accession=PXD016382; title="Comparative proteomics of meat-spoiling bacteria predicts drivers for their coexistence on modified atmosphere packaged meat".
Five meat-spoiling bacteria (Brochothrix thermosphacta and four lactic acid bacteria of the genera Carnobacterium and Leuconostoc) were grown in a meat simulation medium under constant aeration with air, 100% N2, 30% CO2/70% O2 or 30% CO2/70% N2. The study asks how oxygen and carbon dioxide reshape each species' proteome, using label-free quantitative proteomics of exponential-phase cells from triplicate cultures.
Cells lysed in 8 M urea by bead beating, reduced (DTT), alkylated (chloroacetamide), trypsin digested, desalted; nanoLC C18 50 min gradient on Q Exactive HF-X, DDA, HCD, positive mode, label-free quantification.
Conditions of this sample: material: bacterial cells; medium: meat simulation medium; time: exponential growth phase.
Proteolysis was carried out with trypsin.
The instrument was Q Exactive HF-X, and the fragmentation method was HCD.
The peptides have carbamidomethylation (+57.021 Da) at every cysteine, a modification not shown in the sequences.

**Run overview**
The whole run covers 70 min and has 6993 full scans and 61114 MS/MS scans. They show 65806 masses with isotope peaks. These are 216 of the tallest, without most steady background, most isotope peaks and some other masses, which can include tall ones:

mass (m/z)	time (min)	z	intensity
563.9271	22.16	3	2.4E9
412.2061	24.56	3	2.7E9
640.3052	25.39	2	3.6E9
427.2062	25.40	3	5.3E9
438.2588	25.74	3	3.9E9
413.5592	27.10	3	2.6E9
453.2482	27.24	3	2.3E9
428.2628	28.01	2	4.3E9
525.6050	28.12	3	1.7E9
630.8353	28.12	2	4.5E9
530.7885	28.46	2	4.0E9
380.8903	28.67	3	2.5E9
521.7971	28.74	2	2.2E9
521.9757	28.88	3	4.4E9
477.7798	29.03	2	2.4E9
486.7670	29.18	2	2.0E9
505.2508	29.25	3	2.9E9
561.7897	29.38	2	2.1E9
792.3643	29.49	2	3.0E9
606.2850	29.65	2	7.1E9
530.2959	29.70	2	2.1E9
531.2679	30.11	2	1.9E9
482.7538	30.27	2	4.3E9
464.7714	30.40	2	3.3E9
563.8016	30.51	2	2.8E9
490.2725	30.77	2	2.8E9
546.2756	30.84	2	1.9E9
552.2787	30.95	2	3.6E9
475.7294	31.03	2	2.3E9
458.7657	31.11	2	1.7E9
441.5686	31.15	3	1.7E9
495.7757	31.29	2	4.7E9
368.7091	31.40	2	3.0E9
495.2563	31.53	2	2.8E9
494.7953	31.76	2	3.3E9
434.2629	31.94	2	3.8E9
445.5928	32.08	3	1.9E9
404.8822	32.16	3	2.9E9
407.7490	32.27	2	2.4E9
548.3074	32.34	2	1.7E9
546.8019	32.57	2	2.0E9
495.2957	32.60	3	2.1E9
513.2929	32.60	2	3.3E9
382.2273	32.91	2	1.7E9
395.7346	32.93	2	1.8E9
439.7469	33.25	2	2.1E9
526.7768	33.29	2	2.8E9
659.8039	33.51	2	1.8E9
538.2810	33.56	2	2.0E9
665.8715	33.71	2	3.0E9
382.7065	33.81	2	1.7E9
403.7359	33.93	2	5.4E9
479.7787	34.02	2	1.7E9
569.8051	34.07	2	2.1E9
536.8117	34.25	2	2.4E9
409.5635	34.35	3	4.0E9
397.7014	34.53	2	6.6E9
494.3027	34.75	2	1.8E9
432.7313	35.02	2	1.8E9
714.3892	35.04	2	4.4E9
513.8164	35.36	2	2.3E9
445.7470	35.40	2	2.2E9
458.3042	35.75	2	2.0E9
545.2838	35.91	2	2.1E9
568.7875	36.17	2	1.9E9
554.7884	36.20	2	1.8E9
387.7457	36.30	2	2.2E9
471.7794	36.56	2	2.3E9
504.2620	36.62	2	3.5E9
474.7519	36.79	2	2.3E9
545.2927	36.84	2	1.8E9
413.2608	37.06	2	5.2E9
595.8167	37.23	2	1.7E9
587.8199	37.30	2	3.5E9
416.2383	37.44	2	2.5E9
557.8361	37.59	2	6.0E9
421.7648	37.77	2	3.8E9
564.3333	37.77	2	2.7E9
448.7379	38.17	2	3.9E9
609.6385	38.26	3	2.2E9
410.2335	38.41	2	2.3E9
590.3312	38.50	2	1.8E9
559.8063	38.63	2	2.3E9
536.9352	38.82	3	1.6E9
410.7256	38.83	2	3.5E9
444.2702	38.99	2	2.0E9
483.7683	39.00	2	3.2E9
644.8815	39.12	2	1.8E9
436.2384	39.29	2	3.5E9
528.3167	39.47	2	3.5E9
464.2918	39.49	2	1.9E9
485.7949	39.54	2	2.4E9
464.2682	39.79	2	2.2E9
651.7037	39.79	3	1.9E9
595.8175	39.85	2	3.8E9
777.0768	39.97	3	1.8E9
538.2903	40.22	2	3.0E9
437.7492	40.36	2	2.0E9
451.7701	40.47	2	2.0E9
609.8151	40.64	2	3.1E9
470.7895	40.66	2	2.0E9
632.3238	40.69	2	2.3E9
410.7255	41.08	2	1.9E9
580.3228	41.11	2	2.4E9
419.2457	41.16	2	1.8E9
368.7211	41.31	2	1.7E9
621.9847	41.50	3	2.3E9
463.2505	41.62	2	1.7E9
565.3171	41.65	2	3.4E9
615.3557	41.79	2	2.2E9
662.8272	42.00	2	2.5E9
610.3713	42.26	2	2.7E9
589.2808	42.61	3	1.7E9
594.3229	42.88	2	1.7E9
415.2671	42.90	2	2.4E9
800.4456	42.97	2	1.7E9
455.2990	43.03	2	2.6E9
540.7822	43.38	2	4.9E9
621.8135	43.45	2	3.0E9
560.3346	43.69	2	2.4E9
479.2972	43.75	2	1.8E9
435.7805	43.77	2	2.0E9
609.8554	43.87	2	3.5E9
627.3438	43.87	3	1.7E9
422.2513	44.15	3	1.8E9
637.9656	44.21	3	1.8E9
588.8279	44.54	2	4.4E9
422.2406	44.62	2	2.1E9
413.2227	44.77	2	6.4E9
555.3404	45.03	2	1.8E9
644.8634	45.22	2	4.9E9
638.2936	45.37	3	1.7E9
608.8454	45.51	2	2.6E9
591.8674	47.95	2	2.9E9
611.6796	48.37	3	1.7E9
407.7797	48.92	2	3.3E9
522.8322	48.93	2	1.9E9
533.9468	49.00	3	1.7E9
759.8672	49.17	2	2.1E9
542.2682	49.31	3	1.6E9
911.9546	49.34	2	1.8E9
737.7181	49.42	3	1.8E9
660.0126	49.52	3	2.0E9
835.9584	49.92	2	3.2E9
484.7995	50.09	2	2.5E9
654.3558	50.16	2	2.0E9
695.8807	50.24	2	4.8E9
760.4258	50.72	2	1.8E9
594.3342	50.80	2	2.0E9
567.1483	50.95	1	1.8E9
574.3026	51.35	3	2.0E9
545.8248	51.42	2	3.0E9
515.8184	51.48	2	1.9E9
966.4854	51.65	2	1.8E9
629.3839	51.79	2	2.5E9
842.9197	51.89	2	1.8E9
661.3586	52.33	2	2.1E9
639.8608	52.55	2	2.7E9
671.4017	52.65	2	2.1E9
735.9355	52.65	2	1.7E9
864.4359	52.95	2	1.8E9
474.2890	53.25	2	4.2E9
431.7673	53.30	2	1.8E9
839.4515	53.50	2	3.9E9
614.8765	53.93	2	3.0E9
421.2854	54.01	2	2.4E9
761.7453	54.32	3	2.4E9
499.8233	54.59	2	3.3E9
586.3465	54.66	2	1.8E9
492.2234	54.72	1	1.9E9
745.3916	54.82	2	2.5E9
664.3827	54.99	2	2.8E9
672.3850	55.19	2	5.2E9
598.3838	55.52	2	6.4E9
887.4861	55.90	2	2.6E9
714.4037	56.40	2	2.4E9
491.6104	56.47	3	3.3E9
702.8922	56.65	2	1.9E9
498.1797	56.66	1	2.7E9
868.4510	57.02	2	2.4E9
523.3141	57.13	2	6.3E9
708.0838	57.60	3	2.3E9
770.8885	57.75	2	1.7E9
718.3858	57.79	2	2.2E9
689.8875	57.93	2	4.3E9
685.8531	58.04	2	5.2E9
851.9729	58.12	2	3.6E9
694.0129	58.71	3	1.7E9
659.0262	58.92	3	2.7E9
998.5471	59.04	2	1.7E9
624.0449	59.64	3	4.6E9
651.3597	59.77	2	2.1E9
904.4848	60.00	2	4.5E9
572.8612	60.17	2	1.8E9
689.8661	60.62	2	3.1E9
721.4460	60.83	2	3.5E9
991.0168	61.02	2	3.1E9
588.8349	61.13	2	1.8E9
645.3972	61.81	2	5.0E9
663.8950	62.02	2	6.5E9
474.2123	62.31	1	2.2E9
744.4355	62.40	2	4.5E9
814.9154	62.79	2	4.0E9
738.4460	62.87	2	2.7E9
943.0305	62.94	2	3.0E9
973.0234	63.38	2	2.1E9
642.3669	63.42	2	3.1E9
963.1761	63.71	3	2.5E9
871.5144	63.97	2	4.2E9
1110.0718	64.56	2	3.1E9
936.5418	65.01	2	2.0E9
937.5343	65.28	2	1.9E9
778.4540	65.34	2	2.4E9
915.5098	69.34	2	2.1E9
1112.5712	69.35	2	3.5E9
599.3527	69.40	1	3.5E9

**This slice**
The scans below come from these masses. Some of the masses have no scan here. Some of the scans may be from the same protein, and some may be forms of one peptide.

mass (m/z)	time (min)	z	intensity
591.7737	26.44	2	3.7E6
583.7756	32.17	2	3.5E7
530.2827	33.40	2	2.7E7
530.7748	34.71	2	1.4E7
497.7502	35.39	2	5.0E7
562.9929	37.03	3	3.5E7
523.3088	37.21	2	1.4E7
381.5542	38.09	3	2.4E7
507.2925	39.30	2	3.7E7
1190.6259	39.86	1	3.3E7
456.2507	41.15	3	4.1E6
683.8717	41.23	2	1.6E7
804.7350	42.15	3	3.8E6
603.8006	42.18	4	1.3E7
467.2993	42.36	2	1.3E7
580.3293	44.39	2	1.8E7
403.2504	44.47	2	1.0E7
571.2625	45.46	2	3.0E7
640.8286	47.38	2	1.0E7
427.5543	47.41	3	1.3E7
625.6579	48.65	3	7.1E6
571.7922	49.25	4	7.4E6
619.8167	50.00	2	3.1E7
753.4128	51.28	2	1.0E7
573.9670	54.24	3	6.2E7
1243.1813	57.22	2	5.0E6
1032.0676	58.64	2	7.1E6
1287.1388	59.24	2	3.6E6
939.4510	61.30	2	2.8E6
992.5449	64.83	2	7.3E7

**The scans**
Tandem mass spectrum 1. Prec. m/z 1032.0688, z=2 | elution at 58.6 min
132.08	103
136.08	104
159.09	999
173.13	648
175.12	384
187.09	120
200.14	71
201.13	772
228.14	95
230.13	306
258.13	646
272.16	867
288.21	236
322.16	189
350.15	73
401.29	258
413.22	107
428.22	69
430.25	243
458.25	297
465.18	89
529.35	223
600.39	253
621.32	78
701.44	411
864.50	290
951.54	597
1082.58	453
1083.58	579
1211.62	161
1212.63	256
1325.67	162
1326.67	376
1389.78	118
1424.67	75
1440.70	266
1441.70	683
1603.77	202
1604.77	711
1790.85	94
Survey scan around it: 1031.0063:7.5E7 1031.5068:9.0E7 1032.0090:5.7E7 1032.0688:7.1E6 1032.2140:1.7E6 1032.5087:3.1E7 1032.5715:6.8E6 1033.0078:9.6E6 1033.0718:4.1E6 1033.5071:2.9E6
Assignment: NIAEFVTTSNVEGGIITGLK
Reliability: tentative
Could also be: none in contention
From: Haloacid dehalogenase (CKN69_00775, A0A7Z8D198), if the peptide is right
Peak identities: y11-NH3 at 1083.58, y14 at 1389.78, b2 at 228.14, a2 at 200.14, b4 at 428.22

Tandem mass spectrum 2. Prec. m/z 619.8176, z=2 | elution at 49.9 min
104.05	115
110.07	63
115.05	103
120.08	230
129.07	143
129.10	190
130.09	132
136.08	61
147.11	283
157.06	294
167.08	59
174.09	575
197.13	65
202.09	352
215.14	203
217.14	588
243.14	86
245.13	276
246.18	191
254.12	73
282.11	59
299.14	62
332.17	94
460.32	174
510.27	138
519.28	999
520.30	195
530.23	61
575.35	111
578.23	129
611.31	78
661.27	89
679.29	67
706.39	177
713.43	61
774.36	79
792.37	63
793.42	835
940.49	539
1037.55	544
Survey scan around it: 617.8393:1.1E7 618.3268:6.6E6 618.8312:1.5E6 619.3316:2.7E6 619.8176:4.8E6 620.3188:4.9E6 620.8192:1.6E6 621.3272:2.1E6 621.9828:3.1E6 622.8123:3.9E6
Assignment: NSPFSMDTIVK
Reliability: firm
Could also be: none in contention
From: Haloacid dehalogenase (CKN69_00775, A0A7Z8D198)
Peak identities: y9^2 at 519.28, y7 at 793.42, PF-CO internal at 217.14, a2 at 174.09, y9 at 1037.55, y8 at 940.49, b2 at 202.09, y1 at 147.11, PF internal at 245.13, immonium F at 120.08, TI internal at 215.14, y2 at 246.18, y1-H2O at 129.10, y6 at 706.39, y4 at 460.32, y9-H2O^2 at 510.27, y1-NH3 at 130.09, PFSMD internal at 578.23, immonium M at 104.05, y5 at 575.35, SPF internal at 332.17, precursor-NH3^2 at 611.31, PFSMDT internal at 679.29, TI-H2O internal at 197.13, b3 at 299.14, b3-NH3 at 282.11

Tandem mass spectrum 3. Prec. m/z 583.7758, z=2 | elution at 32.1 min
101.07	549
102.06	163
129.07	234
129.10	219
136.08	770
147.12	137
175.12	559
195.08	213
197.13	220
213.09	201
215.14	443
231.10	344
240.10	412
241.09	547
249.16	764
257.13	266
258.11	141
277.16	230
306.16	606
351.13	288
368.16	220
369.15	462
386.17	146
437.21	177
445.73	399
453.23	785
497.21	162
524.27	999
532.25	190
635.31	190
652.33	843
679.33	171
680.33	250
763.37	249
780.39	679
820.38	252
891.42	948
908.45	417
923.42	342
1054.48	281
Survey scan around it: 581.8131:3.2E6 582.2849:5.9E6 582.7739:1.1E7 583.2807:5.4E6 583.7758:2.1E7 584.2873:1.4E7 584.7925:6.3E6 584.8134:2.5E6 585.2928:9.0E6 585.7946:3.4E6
Assignment: EEQQQAFMR
Reliability: firm
Could also be: none in contention
From: SDR family oxidoreductase (MX635_10695, A0AAW8RFH8)
Peak identities: y4 at 524.27, y7-NH3 at 891.42, y5 at 652.33, y3 at 453.23, y6 at 780.39, y2 at 306.16, y1 at 175.12, immonium Q at 101.07, b2-H2O at 241.09, b3-H2O at 369.15, y7 at 908.45, EQ-H2O internal at 240.10, a2 at 231.10, QQ internal at 257.13, y6-NH3 at 763.37, EQQ-H2O internal at 368.16, y5-NH3 at 635.31, a1 at 102.06, b4-H2O at 497.21, EQQ internal at 386.17, EQ internal at 258.11

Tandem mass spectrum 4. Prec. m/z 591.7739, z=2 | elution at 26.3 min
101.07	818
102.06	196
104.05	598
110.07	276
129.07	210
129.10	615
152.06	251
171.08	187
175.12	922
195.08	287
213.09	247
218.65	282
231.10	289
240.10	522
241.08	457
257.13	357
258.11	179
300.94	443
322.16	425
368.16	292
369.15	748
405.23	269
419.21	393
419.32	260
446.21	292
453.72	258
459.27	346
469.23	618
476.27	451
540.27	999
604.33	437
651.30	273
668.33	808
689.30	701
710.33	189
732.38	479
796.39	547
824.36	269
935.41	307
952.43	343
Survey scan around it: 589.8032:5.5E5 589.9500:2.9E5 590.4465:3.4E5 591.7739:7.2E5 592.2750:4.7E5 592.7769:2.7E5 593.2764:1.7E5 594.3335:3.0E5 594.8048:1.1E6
Relative to scan 3, this peptide measures about 16.00 Da heavier. The peaks in common include scan 3's y1. Shifted by that mass: scan 3's y2 to 322.16, y3 to 469.23, y4 to 540.27, y5 to 668.33, y6 to 796.39.
Assignment: EEQQQAFM(ox)R
Reliability: firm
Could also be: none in contention
From: SDR family oxidoreductase (MX635_10695, A0AAW8RFH8)
Peak identities: y4 at 540.27, y1 at 175.12, immonium Q at 101.07, y5 at 668.33, b3-H2O at 369.15, y3 at 469.23, immonium M at 104.05, y6 at 796.39, EQ-H2O internal at 240.10, b2-H2O at 241.08, y4-CH4SO at 476.27, y5-CH4SO at 604.33, y2 at 322.16, QQ internal at 257.13, a2 at 231.10, y5-NH3 at 651.30, y3-CH4SO at 405.23, a1 at 102.06, EQ internal at 258.11

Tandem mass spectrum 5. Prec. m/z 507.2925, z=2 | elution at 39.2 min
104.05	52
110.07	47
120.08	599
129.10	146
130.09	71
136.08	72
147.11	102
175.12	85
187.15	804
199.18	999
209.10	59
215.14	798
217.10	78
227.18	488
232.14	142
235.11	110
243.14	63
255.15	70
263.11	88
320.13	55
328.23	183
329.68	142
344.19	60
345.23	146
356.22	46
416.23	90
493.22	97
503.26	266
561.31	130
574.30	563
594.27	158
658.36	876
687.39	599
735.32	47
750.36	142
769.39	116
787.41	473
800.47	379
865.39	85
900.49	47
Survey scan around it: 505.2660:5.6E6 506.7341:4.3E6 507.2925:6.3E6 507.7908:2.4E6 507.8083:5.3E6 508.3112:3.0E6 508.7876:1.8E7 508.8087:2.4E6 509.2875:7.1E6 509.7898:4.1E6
Assignment: LIEPSEIGR
Reliability: firm
Could also be: none in contention
From: SDR family oxidoreductase (MX635_10695, A0AAW8RFH8)
Peak identities: a2 at 199.18, y6 at 658.36, IE-CO internal at 215.14, b2 at 227.18, y7 at 787.41, a3 at 328.23, y3 at 345.23, y6^2 at 329.68, y2 at 232.14, y5 at 561.31, y7-H2O at 769.39, y1 at 175.12, IE internal at 243.14, y8 at 900.49, b3 at 356.22

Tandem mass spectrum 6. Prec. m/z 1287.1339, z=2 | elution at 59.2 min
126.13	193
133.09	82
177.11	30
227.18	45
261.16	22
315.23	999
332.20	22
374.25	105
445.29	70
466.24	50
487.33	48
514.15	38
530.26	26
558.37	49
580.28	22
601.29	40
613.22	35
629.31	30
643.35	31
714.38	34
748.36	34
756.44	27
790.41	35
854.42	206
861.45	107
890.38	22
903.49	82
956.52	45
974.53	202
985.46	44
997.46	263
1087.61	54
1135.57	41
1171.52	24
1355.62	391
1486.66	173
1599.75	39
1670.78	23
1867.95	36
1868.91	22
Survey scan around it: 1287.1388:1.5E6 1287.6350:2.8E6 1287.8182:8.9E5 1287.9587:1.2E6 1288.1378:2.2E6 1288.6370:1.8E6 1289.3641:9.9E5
Assignment: IIFIASEEAIMPSGEMPQYSMTK
Reliability: firm
Could also be: none in contention
From: SDR family oxidoreductase (MX635_10695, A0AAW8RFH8)
Peak identities: y12 at 1355.62, y7 at 854.42, b9 at 974.53, y13 at 1486.66, b3 at 374.25, b8 at 903.49, IFIA internal at 445.29, b10 at 1087.61, y4 at 466.24, b5 at 558.37, b4 at 487.33, b9-H2O at 956.52, b2 at 227.18, y8 at 985.46, y14 at 1599.75, y5 at 629.31, b7-H2O at 756.44, y10 at 1171.52, y15 at 1670.78, IF internal at 261.16, FIA internal at 332.20

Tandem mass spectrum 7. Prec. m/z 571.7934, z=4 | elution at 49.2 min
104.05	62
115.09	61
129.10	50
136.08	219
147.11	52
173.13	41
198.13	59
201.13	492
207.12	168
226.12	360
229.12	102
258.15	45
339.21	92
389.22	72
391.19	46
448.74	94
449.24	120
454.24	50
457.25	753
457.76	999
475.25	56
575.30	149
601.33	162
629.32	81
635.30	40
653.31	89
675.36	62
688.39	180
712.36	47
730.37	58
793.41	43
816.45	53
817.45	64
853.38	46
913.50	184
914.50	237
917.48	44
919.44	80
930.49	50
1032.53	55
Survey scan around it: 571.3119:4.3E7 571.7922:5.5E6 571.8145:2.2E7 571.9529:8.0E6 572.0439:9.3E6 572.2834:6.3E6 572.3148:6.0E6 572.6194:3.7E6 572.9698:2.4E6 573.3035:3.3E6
Assignment: AYNMIHSPIPQIDESIYHR
Reliability: good
Could also be: none in contention
From: Haloacid dehalogenase (CKN69_00775, A0A7Z8D198)
Peak identities: immonium Y at 136.08, a2 at 207.12, y10^2 at 629.32, y7 at 919.44, y5 at 675.36, immonium M at 104.05, y3 at 475.25, y8 at 1032.53
Probable second peptide in the scan: HWETVMSIEPIDEK, charge 3, m/z 571.95; its peaks: y1 at 147.11, y3 at 391.19, y5 at 601.33, b5 at 653.31, y6 at 730.37, y8 at 930.49

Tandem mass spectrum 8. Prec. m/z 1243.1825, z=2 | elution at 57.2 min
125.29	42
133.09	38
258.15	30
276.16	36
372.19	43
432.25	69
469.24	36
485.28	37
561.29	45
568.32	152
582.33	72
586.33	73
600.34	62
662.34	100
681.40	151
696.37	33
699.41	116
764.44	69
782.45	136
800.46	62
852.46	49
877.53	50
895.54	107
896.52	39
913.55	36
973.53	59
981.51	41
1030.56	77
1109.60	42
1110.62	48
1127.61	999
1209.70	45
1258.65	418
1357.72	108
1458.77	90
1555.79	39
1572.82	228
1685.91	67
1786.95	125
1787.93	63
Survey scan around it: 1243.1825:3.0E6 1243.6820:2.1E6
Assignment: LTIGSQVTINTVMPGPTLTEGVEK
Reliability: firm
Could also be: none in contention
From: SDR family oxidoreductase (MX635_10695, A0AAW8RFH8)
Peak identities: y11 at 1127.61, y12 at 1258.65, y15 at 1572.82, b7-H2O at 681.40, b8-H2O at 782.45, y17 at 1786.95, b7 at 699.41, y13 at 1357.72, b9-H2O at 895.54, y6 at 662.34, y14 at 1458.77, y10 at 1030.56, b6-H2O at 582.33, y4 at 432.25, y16 at 1685.91, b8 at 800.46, b6 at 600.34, y9 at 973.53, y5 at 561.29, b12-H2O at 1209.70, GSQV internal at 372.19, y11-H2O at 1109.60, y15-NH3 at 1555.79, b9-NH3 at 896.52, b9 at 913.55, y2 at 276.16, y2-H2O at 258.15

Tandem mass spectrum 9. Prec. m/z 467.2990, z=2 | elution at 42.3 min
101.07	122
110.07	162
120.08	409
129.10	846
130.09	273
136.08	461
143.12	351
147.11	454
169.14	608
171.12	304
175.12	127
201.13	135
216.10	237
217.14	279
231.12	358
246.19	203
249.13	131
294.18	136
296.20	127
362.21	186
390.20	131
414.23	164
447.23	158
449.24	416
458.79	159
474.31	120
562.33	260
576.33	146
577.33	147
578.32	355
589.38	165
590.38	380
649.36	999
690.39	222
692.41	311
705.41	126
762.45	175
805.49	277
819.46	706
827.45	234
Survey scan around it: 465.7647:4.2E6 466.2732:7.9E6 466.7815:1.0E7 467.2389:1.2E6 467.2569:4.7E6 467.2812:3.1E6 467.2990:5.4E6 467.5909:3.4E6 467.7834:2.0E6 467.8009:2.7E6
Assignment: KLADFIVK
Reliability: firm
Could also be: none in contention
From: Manganese transporter (CKN69_12370, A0A7Z8G3J0)
Peak identities: y1 at 147.11, immonium F at 120.08, y6 at 692.41, y7 at 805.49, y1-NH3 at 130.09, y2 at 246.19, precursor-NH3^2 at 458.79, b3-NH3 at 296.20

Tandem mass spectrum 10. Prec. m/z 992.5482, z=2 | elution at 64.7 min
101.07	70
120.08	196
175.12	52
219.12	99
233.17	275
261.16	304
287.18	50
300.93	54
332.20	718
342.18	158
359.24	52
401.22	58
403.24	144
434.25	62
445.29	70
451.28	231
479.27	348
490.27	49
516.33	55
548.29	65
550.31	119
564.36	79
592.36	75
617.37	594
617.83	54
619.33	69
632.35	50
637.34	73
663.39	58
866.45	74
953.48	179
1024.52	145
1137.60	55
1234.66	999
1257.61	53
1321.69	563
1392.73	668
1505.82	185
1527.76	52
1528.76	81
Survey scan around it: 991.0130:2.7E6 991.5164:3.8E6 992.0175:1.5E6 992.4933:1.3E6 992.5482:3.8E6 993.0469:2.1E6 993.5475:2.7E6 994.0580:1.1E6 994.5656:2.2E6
Assignment: FIAFIASPLASSFSGEALR
Reliability: firm
Could also be: none in contention
From: SDR family oxidoreductase (MX635_10695, A0AAW8RFH8)
Peak identities: y12 at 1234.66, b3 at 332.20, y14 at 1392.73, y13 at 1321.69, b4 at 479.27, b2 at 261.16, a2 at 233.17, a4 at 451.28, immonium F at 120.08, y15 at 1505.82, y9 at 953.48, y10 at 1024.52, AFIA internal at 403.24, AF internal at 219.12, a5 at 564.36, b5 at 592.36, y8 at 866.45, IAFI internal at 445.29, b6 at 663.39, y11 at 1137.60, y12^2 at 617.83, y3 at 359.24, y1 at 175.12, y6 at 632.35

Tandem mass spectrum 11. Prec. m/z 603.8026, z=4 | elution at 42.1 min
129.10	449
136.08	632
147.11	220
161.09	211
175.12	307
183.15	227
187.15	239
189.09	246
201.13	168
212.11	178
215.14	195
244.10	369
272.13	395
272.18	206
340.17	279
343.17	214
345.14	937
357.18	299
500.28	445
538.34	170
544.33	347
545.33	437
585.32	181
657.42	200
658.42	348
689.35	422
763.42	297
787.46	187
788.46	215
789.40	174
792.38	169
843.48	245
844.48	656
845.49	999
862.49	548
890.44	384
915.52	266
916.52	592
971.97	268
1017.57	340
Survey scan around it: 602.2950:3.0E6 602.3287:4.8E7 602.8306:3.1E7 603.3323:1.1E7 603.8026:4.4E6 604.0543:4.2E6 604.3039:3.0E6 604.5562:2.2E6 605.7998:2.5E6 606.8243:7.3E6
Assignment: IGGELYSDSLGDEKHDTATYIK
Reliability: good
Could also be: none in contention
From: Manganese transporter (CKN69_12370, A0A7Z8G3J0)
Peak identities: immonium Y at 136.08, y1-H2O at 129.10, y12^2 at 689.35, y16^2 at 890.44, b4 at 357.18, y17^2 at 971.97, y1 at 147.11, y14^2 at 789.40, b15-H2O^2 at 792.38

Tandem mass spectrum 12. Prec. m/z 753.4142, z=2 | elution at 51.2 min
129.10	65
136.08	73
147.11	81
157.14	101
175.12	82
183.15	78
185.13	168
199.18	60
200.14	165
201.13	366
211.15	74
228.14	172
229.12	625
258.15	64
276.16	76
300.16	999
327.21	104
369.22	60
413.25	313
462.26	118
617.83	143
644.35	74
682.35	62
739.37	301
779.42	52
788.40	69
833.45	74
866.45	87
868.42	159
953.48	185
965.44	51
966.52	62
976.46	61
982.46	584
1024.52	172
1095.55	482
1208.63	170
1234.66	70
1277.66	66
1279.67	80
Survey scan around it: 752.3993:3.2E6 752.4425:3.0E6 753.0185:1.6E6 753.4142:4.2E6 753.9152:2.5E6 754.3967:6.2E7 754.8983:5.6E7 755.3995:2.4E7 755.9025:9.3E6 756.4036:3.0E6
Relative to scan 10, the neutral mass is about 478.27 Da lighter. Shared peaks include that scan's y1, y8, y9, y10, y12 and y12^2. Shifted by that mass: scan 10's b6 to 185.13 (b2 here).
Assignment: IASPLASSFSGEALR
Reliability: firm
Could also be: none in contention
From: SDR family oxidoreductase (MX635_10695, A0AAW8RFH8)
Peak identities: y9 at 953.48, y10 at 1024.52, b2 at 185.13, y12^2 at 617.83, a2 at 157.14, y8 at 866.45, y1 at 175.12, y12 at 1234.66, b4 at 369.22, y7 at 779.42

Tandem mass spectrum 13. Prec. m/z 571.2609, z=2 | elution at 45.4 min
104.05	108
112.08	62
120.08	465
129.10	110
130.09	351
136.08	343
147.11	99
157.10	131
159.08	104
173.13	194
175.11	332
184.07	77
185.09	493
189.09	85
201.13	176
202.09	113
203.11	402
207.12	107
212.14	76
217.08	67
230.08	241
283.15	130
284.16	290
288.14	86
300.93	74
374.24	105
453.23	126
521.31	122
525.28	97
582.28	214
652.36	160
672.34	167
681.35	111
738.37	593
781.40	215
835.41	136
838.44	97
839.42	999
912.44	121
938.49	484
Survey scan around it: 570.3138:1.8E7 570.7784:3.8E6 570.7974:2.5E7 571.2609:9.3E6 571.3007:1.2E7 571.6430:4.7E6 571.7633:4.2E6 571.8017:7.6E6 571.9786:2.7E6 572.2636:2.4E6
Assignment: NDMEMFGAVK
Reliability: firm
Could also be: none in contention
From: Haloacid dehalogenase (CKN69_00775, A0A7Z8D198)
Peak identities: immonium F at 120.08, y1-NH3 at 130.09, b2 at 230.08, y7 at 781.40, y6 at 652.36, y5 at 521.31, y8 at 912.44, a2 at 202.09, y1-H2O at 129.10, immonium M at 104.05, y4 at 374.24, y1 at 147.11

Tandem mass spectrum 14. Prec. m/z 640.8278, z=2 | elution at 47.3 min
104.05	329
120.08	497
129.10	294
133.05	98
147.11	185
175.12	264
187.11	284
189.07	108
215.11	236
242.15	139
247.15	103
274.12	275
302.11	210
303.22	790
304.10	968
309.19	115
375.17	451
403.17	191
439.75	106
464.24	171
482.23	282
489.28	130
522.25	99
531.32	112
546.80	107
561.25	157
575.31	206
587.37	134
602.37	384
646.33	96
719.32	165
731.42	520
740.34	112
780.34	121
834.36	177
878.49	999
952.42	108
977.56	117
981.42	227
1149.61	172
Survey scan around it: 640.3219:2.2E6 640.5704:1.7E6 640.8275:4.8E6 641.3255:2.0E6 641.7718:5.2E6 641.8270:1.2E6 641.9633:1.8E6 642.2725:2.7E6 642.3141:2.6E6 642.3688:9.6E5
Assignment: MGDVFEALDKR
Reliability: firm
Could also be: none in contention
From: Manganese transporter (CKN69_12370, A0A7Z8G3J0)
Peak identities: y7 at 878.49, b3 at 304.10, y2 at 303.22, y6 at 731.42, immonium F at 120.08, a4 at 375.17, y5 at 602.37, immonium M at 104.05, DV-CO internal at 187.11, y1 at 175.12, DV internal at 215.11, y10^2 at 575.31, b4 at 403.17, y10 at 1149.61, y8^2 at 489.28, y8 at 977.56, b2 at 189.07, y9^2 at 546.80, y7^2 at 439.75, VF internal at 247.15
Probable second peptide in the scan: DWFDGTPCER, charge 2, m/z 641.77; its peaks: y4 at 561.25, y6 at 719.32, y7 at 834.36, y8 at 981.42

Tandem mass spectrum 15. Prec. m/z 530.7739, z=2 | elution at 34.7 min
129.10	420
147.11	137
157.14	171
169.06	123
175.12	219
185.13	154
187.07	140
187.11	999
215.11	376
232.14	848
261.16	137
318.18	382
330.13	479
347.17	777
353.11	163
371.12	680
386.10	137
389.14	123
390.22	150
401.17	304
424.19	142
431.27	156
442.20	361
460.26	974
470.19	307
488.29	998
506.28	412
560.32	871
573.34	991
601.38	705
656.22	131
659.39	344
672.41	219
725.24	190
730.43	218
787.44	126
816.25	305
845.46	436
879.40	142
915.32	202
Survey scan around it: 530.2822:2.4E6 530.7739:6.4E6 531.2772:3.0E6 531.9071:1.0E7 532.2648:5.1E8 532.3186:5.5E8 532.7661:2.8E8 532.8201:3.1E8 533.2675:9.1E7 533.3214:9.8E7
Assignment: EGSDVIIN(deam)GR
Reliability: firm
Could also be: none in contention
From: SDR family oxidoreductase (MX635_10695, A0AAW8RFH8)
Peak identities: y5 at 573.34, y4 at 460.26, y2 at 232.14, y3 at 347.17, b4-H2O at 371.12, b5-H2O at 470.19, y6 at 672.41, y1 at 175.12, b2 at 187.07, y7 at 787.44, b2-H2O at 169.06, b4 at 389.14

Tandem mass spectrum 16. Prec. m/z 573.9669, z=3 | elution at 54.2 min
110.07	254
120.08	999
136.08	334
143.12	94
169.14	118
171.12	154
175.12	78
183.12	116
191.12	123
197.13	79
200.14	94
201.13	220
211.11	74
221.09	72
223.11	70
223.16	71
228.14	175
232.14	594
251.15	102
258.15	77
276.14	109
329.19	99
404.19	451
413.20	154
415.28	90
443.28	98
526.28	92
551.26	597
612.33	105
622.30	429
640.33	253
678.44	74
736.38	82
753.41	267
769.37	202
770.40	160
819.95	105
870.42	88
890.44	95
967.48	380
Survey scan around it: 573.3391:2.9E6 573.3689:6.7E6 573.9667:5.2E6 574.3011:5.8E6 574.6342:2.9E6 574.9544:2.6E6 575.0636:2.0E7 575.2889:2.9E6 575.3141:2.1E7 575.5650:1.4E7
Assignment: LNFQHIPTFAFGDGR
Reliability: firm
Could also be: none in contention
From: Haloacid dehalogenase (CKN69_00775, A0A7Z8D198)
Peak identities: immonium F at 120.08, y5 at 551.26, y2 at 232.14, y4 at 404.19, y6 at 622.30, y9 at 967.48, b6 at 753.41, immonium H at 110.07, b5 at 640.33, y7 at 769.37, b2 at 228.14, FQH internal at 413.20, y5^2 at 276.14, a5 at 612.33, HI internal at 251.15, a2 at 200.14, FQHI internal at 526.28, y8 at 870.42, b6-NH3 at 736.38, y1 at 175.12, b2-NH3 at 211.11, HI-CO internal at 223.16

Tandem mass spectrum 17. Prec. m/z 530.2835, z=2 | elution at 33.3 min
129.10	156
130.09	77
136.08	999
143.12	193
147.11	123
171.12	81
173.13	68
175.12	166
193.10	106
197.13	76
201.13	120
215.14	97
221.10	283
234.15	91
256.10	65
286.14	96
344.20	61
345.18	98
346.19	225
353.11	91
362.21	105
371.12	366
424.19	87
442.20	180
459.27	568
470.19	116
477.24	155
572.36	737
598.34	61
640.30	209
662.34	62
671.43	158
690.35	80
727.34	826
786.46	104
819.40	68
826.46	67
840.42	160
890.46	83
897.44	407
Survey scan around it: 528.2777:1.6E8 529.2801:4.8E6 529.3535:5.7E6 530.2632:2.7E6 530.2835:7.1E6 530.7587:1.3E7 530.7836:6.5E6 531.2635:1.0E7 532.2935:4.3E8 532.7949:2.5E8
Compared with scan 15, the neutral mass is about 0.98 Da lighter. Shared peaks include scan 15's y1. Moved by the same mass: scan 15's y3 to 346.19, y4 to 459.27, y5 to 572.36, y6 to 671.43, y7 to 786.46.
Assignment: EGSDVIINGR
Reliability: firm
Could also be: none in contention
From: SDR family oxidoreductase (MX635_10695, A0AAW8RFH8)
Peak identities: y5 at 572.36, y4 at 459.27, b4-H2O at 371.12, y3 at 346.19, y1 at 175.12, y6 at 671.43, b5-H2O at 470.19, y7 at 786.46, b3-H2O at 256.10
Probable second peptide in the scan: YGISYDQSK, charge 2, m/z 530.76; its peaks: y1 at 147.11, b2 at 221.10, y2 at 234.15, y3 at 362.21, y4 at 477.24, y5 at 640.30, y6 at 727.34, y7 at 840.42, y8 at 897.44

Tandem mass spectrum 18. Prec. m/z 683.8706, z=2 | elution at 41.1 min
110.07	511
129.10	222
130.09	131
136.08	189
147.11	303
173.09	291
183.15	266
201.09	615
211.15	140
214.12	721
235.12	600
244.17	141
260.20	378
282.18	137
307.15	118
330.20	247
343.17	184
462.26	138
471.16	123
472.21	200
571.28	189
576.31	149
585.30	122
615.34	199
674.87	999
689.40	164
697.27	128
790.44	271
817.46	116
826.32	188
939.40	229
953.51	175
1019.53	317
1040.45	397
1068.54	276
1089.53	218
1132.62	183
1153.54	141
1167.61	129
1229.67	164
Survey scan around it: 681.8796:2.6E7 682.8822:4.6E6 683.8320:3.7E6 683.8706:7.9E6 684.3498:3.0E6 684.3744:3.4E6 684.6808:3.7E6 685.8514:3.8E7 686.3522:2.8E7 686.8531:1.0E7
Assignment: HPIAMGNAISDLK
Reliability: firm
Could also be: none in contention
From: Haloacid dehalogenase (CKN69_00775, A0A7Z8D198)
Peak identities: precursor-H2O^2 at 674.87, b2 at 235.12, immonium H at 110.07, y2 at 260.20, y10 at 1019.53, y1 at 147.11, PI-CO internal at 183.15, b3-H2O at 330.20, y1-H2O at 129.10, b11-H2O at 1089.53, y12^2 at 615.34, y11 at 1132.62, y12 at 1229.67, PI internal at 211.15, y4 at 462.26, PIA internal at 282.18, y1-NH3 at 130.09, y8 at 817.46
Probable second peptide in the scan: AEVDYTIDVQSK, charge 2, m/z 684.35; its peaks: b2 at 201.09, y5 at 576.31, y7 at 790.44, y8 at 953.51, y9 at 1068.54, y10 at 1167.61

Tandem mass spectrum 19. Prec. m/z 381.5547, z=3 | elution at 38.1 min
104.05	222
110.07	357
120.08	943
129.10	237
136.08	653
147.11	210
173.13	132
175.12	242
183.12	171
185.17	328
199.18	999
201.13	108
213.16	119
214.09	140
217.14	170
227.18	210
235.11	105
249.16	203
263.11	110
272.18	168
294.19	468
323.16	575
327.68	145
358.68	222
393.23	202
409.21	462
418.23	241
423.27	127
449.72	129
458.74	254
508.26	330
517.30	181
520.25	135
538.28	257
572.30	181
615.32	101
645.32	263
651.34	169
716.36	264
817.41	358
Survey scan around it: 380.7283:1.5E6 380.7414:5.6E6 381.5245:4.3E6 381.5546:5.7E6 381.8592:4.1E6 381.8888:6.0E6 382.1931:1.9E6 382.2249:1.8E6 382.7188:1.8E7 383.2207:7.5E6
Assignment: ILVTAHDAFR
Reliability: firm
Could also be: none in contention
From: Manganese transporter (CKN69_12370, A0A7Z8G3J0)
Peak identities: a2 at 199.18, immonium F at 120.08, y5^2 at 323.16, y7^2 at 409.21, y7 at 817.41, immonium H at 110.07, y4 at 508.26, LV-CO internal at 185.17, y6 at 716.36, y5 at 645.32, y8^2 at 458.74, y1 at 175.12, y6^2 at 358.68, b2 at 227.18, y3 at 393.23, VT-H2O internal at 183.12, VT-CO internal at 173.13, LV internal at 213.16, VT internal at 201.13

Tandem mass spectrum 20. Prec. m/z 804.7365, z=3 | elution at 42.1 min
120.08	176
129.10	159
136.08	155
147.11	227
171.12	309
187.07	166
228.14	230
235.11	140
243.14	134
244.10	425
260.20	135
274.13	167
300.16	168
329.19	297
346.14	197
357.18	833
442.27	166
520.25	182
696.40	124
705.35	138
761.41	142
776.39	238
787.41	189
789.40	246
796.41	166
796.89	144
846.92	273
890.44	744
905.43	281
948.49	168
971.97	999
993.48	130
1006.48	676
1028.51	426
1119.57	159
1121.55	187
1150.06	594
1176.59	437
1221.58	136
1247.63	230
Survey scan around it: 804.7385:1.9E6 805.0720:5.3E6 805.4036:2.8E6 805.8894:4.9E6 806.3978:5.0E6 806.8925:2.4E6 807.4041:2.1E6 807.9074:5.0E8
The same neutral mass as scan 11, at another charge and at about the same time. Recurring here: scan 11's b4, y1, y14^2, y16^2 and y17^2.
Assignment: IGGELYSDSLGDEKHDTATYIK
Reliability: firm
Could also be: none in contention
From: Manganese transporter (CKN69_12370, A0A7Z8G3J0)
Peak identities: y17^2 at 971.97, b4 at 357.18, y16^2 at 890.44, y21^2 at 1150.06, y18^2 at 1028.51, GGE internal at 244.10, b2 at 171.12, a4 at 329.19, y15^2 at 846.92, y14^2 at 789.40, b3 at 228.14, y1 at 147.11, y20^2 at 1121.55, GEL internal at 300.16, y8 at 948.49, GE internal at 187.07, y1-H2O at 129.10, immonium Y at 136.08, y2 at 260.20, EL internal at 243.14, y6 at 696.40

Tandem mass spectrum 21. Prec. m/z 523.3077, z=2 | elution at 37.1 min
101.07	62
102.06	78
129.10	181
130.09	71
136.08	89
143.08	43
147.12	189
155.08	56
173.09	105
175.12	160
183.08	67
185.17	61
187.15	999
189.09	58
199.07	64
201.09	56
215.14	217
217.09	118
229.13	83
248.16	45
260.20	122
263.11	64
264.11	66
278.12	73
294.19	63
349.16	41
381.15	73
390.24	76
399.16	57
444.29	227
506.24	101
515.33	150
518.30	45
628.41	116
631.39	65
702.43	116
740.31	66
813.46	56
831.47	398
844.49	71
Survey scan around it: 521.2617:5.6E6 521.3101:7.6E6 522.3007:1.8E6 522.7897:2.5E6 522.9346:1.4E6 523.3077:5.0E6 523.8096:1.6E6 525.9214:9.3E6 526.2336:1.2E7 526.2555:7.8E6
Assignment: TIEALQAATK
Reliability: firm
Could also be: none in contention
From: Manganese transporter (CKN69_12370, A0A7Z8G3J0)
Peak identities: a2 at 187.15, y8 at 831.47, b2 at 215.14, y1 at 147.12, y1-H2O at 129.10, y7 at 702.43, AT internal at 173.09, immonium E at 102.06, y4 at 390.24, y1-NH3 at 130.09, EA-H2O internal at 183.08, y6 at 631.39, immonium Q at 101.07, AT-H2O internal at 155.08, EA internal at 201.09, y8-H2O at 813.46, y5 at 518.30, y2 at 248.16, AA internal at 143.08

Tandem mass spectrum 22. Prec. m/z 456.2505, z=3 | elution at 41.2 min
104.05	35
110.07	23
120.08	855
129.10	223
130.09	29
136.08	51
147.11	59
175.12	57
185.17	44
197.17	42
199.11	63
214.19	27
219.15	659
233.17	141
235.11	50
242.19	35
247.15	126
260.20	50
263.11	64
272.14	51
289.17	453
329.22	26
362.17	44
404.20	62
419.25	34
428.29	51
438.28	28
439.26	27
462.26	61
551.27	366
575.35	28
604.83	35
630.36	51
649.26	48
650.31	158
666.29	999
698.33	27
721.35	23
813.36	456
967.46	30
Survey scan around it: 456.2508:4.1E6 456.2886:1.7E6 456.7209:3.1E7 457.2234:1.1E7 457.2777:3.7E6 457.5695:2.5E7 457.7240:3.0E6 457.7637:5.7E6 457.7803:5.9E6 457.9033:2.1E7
The same neutral mass as scan 18, in a different charge state and at about the same time. Shared peaks include scan 18's y1, y2 and y4.
Assignment: HPIAMGNAISDLK
Reliability: good
Could also be: none in contention
From: Haloacid dehalogenase (CKN69_00775, A0A7Z8D198)
Peak identities: y1-H2O at 129.10, y4 at 462.26, y1 at 147.11, y2 at 260.20, y2-H2O at 242.19, immonium M at 104.05, b4 at 419.25, y1-NH3 at 130.09, y5 at 575.35, b7 at 721.35, immonium H at 110.07
Probable second peptide in the scan: VFDFDNR, charge 2, m/z 456.72; its peaks: y1 at 175.12, b2 at 247.15, y2 at 289.17, b3 at 362.17, y3 at 404.20, y4 at 551.27, y5 at 666.29, y6 at 813.36

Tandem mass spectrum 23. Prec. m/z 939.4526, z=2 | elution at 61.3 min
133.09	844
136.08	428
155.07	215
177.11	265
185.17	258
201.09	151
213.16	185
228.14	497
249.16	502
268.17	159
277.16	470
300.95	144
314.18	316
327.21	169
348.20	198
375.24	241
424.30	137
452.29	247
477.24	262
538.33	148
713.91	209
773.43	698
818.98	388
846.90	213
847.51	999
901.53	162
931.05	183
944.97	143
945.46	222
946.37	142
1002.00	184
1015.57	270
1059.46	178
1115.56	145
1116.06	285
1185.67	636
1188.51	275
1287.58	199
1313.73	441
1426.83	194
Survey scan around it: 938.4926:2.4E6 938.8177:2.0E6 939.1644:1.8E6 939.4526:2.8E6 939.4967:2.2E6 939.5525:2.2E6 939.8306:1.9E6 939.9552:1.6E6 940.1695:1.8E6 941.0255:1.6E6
Assignment: YLAELVELDQYMM(ox)DK picked at isotope +1
Reliability: tentative
Could also be: YLAELVELDQYM(ox)MDK picked at isotope +1 (tentative)
Same sequence; the site is what is uncertain.
From: Manganese transporter (CKN69_12370, A0A7Z8G3J0)
Peak identities (first sequence): a2 at 249.16, b2 at 277.16, immonium Y at 136.08, LAE internal at 314.18, y9 at 1188.51, b4 at 477.24, y10 at 1287.58, b3 at 348.20, y8 at 1059.46, y7 at 946.37

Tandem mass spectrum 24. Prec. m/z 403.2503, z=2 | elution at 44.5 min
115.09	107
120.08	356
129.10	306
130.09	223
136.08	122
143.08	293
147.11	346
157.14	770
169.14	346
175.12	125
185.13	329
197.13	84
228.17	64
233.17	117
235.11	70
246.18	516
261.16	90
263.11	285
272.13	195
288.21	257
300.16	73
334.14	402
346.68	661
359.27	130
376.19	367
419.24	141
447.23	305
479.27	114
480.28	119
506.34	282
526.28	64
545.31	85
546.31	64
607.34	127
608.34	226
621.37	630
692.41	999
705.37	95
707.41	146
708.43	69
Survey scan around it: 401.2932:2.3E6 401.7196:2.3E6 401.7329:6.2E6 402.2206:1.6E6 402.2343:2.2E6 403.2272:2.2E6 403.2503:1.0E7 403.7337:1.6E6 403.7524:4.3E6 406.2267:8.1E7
Relative to scan 9, this peptide measures about 128.10 Da lighter. Recurring here: that scan's y1, y2 and y6.
Assignment: LADFIVK
Reliability: firm
Could also be: none in contention
From: Manganese transporter (CKN69_12370, A0A7Z8G3J0)
Peak identities: y6 at 692.41, a2 at 157.14, y5 at 621.37, y2 at 246.18, ADF internal at 334.14, DFI internal at 376.19, immonium F at 120.08, y1 at 147.11, b2 at 185.13, y1-H2O at 129.10, b4 at 447.23, DF internal at 263.11, y4 at 506.34, y1-NH3 at 130.09, a4 at 419.24, y3 at 359.27, FI-CO internal at 233.17, FI internal at 261.16, b3 at 300.16, DF-CO internal at 235.11, y2-H2O at 228.17

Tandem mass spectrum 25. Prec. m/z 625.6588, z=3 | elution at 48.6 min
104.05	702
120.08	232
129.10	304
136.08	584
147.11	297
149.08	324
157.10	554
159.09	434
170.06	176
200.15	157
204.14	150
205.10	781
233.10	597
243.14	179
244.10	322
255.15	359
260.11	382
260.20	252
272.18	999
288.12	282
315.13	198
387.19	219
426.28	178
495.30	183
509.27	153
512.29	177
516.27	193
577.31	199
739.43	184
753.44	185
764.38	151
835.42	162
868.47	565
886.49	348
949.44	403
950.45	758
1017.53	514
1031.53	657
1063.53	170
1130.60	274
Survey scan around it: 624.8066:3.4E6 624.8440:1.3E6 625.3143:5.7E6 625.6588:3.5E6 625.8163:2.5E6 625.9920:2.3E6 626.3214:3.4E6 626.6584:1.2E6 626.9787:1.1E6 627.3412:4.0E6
Assignment: MQTADVVVYN(deam)GLHLEGK
Reliability: good
Could also be: none in contention
From: Manganese transporter (CKN69_12370, A0A7Z8G3J0)
Peak identities: immonium M at 104.05, y9 at 1031.53, immonium Y at 136.08, y8 at 868.47, b2 at 260.11, y1-H2O at 129.10, y1 at 147.11, TAD internal at 288.12, y10 at 1130.60, TADV internal at 387.19, y9^2 at 516.27, y7 at 753.44, y2 at 204.14

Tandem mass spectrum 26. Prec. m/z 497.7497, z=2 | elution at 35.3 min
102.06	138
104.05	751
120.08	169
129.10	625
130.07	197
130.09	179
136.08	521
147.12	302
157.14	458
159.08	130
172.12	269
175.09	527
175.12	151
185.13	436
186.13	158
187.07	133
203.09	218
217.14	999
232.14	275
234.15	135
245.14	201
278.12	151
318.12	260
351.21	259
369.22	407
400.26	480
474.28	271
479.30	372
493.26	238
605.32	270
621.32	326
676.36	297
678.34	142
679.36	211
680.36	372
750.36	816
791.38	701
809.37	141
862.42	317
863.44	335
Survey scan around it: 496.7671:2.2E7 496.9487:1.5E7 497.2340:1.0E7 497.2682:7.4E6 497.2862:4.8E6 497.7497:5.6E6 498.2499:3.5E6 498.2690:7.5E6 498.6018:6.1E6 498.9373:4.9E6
Assignment: MLEQNFGR
Reliability: firm
Could also be: none in contention
From: SDR family oxidoreductase (MX635_10695, A0AAW8RFH8)
Peak identities: a2 at 217.14, y6 at 750.36, immonium M at 104.05, y7 at 863.44, y5 at 621.32, y2 at 232.14, y4 at 493.26, b2 at 245.14, immonium F at 120.08, y1 at 175.12, immonium E at 102.06
Probable second peptide in the scan: MADAMIEGR, charge 2, m/z 497.24; its peaks: b2 at 203.09, b3 at 318.12, y4 at 474.28, y5 at 605.32, y6 at 676.36, y7 at 791.38, y8 at 862.42

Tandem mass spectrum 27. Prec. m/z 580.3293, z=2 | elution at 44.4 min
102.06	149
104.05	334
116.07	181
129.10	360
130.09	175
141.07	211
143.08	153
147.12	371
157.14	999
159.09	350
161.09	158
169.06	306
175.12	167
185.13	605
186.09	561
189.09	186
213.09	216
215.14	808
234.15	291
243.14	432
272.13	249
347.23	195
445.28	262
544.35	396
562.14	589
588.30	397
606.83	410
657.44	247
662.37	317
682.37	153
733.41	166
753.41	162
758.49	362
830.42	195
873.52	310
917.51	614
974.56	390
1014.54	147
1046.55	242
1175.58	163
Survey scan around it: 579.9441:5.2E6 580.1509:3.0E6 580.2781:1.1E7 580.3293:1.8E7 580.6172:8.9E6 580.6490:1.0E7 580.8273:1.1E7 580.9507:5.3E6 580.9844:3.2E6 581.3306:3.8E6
Assignment: ANTDTIVNALK
Reliability: firm
Could also be: none in contention
From: Manganese transporter (CKN69_12370, A0A7Z8G3J0)
Peak identities: b2 at 186.09, y5 at 544.35, y9 at 974.56, y1 at 147.12, y7 at 758.49, y1-H2O at 129.10, y8 at 873.52, b2-NH3 at 169.06, y4 at 445.28, y6 at 657.44, y1-NH3 at 130.09

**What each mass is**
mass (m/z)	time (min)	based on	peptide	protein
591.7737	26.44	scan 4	EEQQQAFM(ox)R	SDR family oxidoreductase (A0AAW8RFH8)
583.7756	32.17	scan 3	EEQQQAFMR	SDR family oxidoreductase (A0AAW8RFH8)
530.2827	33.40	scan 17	EGSDVIINGR	SDR family oxidoreductase (A0AAW8RFH8)
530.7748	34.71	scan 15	EGSDVIIN(deam)GR	SDR family oxidoreductase (A0AAW8RFH8)
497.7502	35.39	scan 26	MLEQNFGR	SDR family oxidoreductase (A0AAW8RFH8)
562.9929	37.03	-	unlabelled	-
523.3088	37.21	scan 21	TIEALQAATK	Manganese transporter (A0A7Z8G3J0)
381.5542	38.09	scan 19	ILVTAHDAFR	Manganese transporter (A0A7Z8G3J0)
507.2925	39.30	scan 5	LIEPSEIGR	SDR family oxidoreductase (A0AAW8RFH8)
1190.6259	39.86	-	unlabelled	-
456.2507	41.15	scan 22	HPIAMGNAISDLK	Haloacid dehalogenase (A0A7Z8D198)
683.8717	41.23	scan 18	HPIAMGNAISDLK	Haloacid dehalogenase (A0A7Z8D198)
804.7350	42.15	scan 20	IGGELYSDSLGDEKHDTATYIK	Manganese transporter (A0A7Z8G3J0)
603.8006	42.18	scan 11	IGGELYSDSLGDEKHDTATYIK	Manganese transporter (A0A7Z8G3J0)
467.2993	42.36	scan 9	KLADFIVK	Manganese transporter (A0A7Z8G3J0)
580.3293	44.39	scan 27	ANTDTIVNALK	Manganese transporter (A0A7Z8G3J0)
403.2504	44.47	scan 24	LADFIVK	Manganese transporter (A0A7Z8G3J0)
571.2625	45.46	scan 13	NDMEMFGAVK	Haloacid dehalogenase (A0A7Z8D198)
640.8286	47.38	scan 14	MGDVFEALDKR	Manganese transporter (A0A7Z8G3J0)
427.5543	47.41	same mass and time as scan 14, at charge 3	MGDVFEALDKR	Manganese transporter (A0A7Z8G3J0)
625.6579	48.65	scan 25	MQTADVVVYN(deam)GLHLEGK	Manganese transporter (A0A7Z8G3J0)
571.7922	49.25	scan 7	AYNMIHSPIPQIDESIYHR	Haloacid dehalogenase (A0A7Z8D198)
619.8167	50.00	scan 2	NSPFSMDTIVK	Haloacid dehalogenase (A0A7Z8D198)
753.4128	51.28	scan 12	IASPLASSFSGEALR	SDR family oxidoreductase (A0AAW8RFH8)
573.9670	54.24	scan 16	LNFQHIPTFAFGDGR	Haloacid dehalogenase (A0A7Z8D198)
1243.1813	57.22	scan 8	LTIGSQVTINTVMPGPTLTEGVEK	SDR family oxidoreductase (A0AAW8RFH8)
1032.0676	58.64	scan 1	NIAEFVTTSNVEGGIITGLK (uncertain)	Haloacid dehalogenase (A0A7Z8D198), if the peptide is right
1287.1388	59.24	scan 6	IIFIASEEAIMPSGEMPQYSMTK	SDR family oxidoreductase (A0AAW8RFH8)
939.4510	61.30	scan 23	YLAELVELDQYMM(ox)DK picked at isotope +1 (site uncertain)	Manganese transporter (A0A7Z8G3J0)
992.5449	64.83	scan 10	FIAFIASPLASSFSGEALR	SDR family oxidoreductase (A0AAW8RFH8)

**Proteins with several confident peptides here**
- Scans 2, 7, 13, 16, 18 and 22: 5 peptides of Haloacid dehalogenase (CKN69_00775, A0A7Z8D198). These scans cover residues 122-140, 169-179 and 194-231 of its 256 residues. Scan 1 may belong here too.
- Scans 3, 4, 5, 6, 8, 10, 12, 15, 17 and 26: 8 peptides of SDR family oxidoreductase (MX635_10695, A0AAW8RFH8). These scans cover residues 30-39, 128-158, 171-194, 208-216 and 227-254 of its 264 residues.
- Scans 9, 11, 14, 19, 20, 21, 23, 24, 25 and 27: 9 peptides of Manganese transporter (CKN69_12370, A0A7Z8G3J0). These scans cover residues 78-105, 171-185, 195-204, 233-240, 256-265, 273-294 and 298-308 of its 308 residues.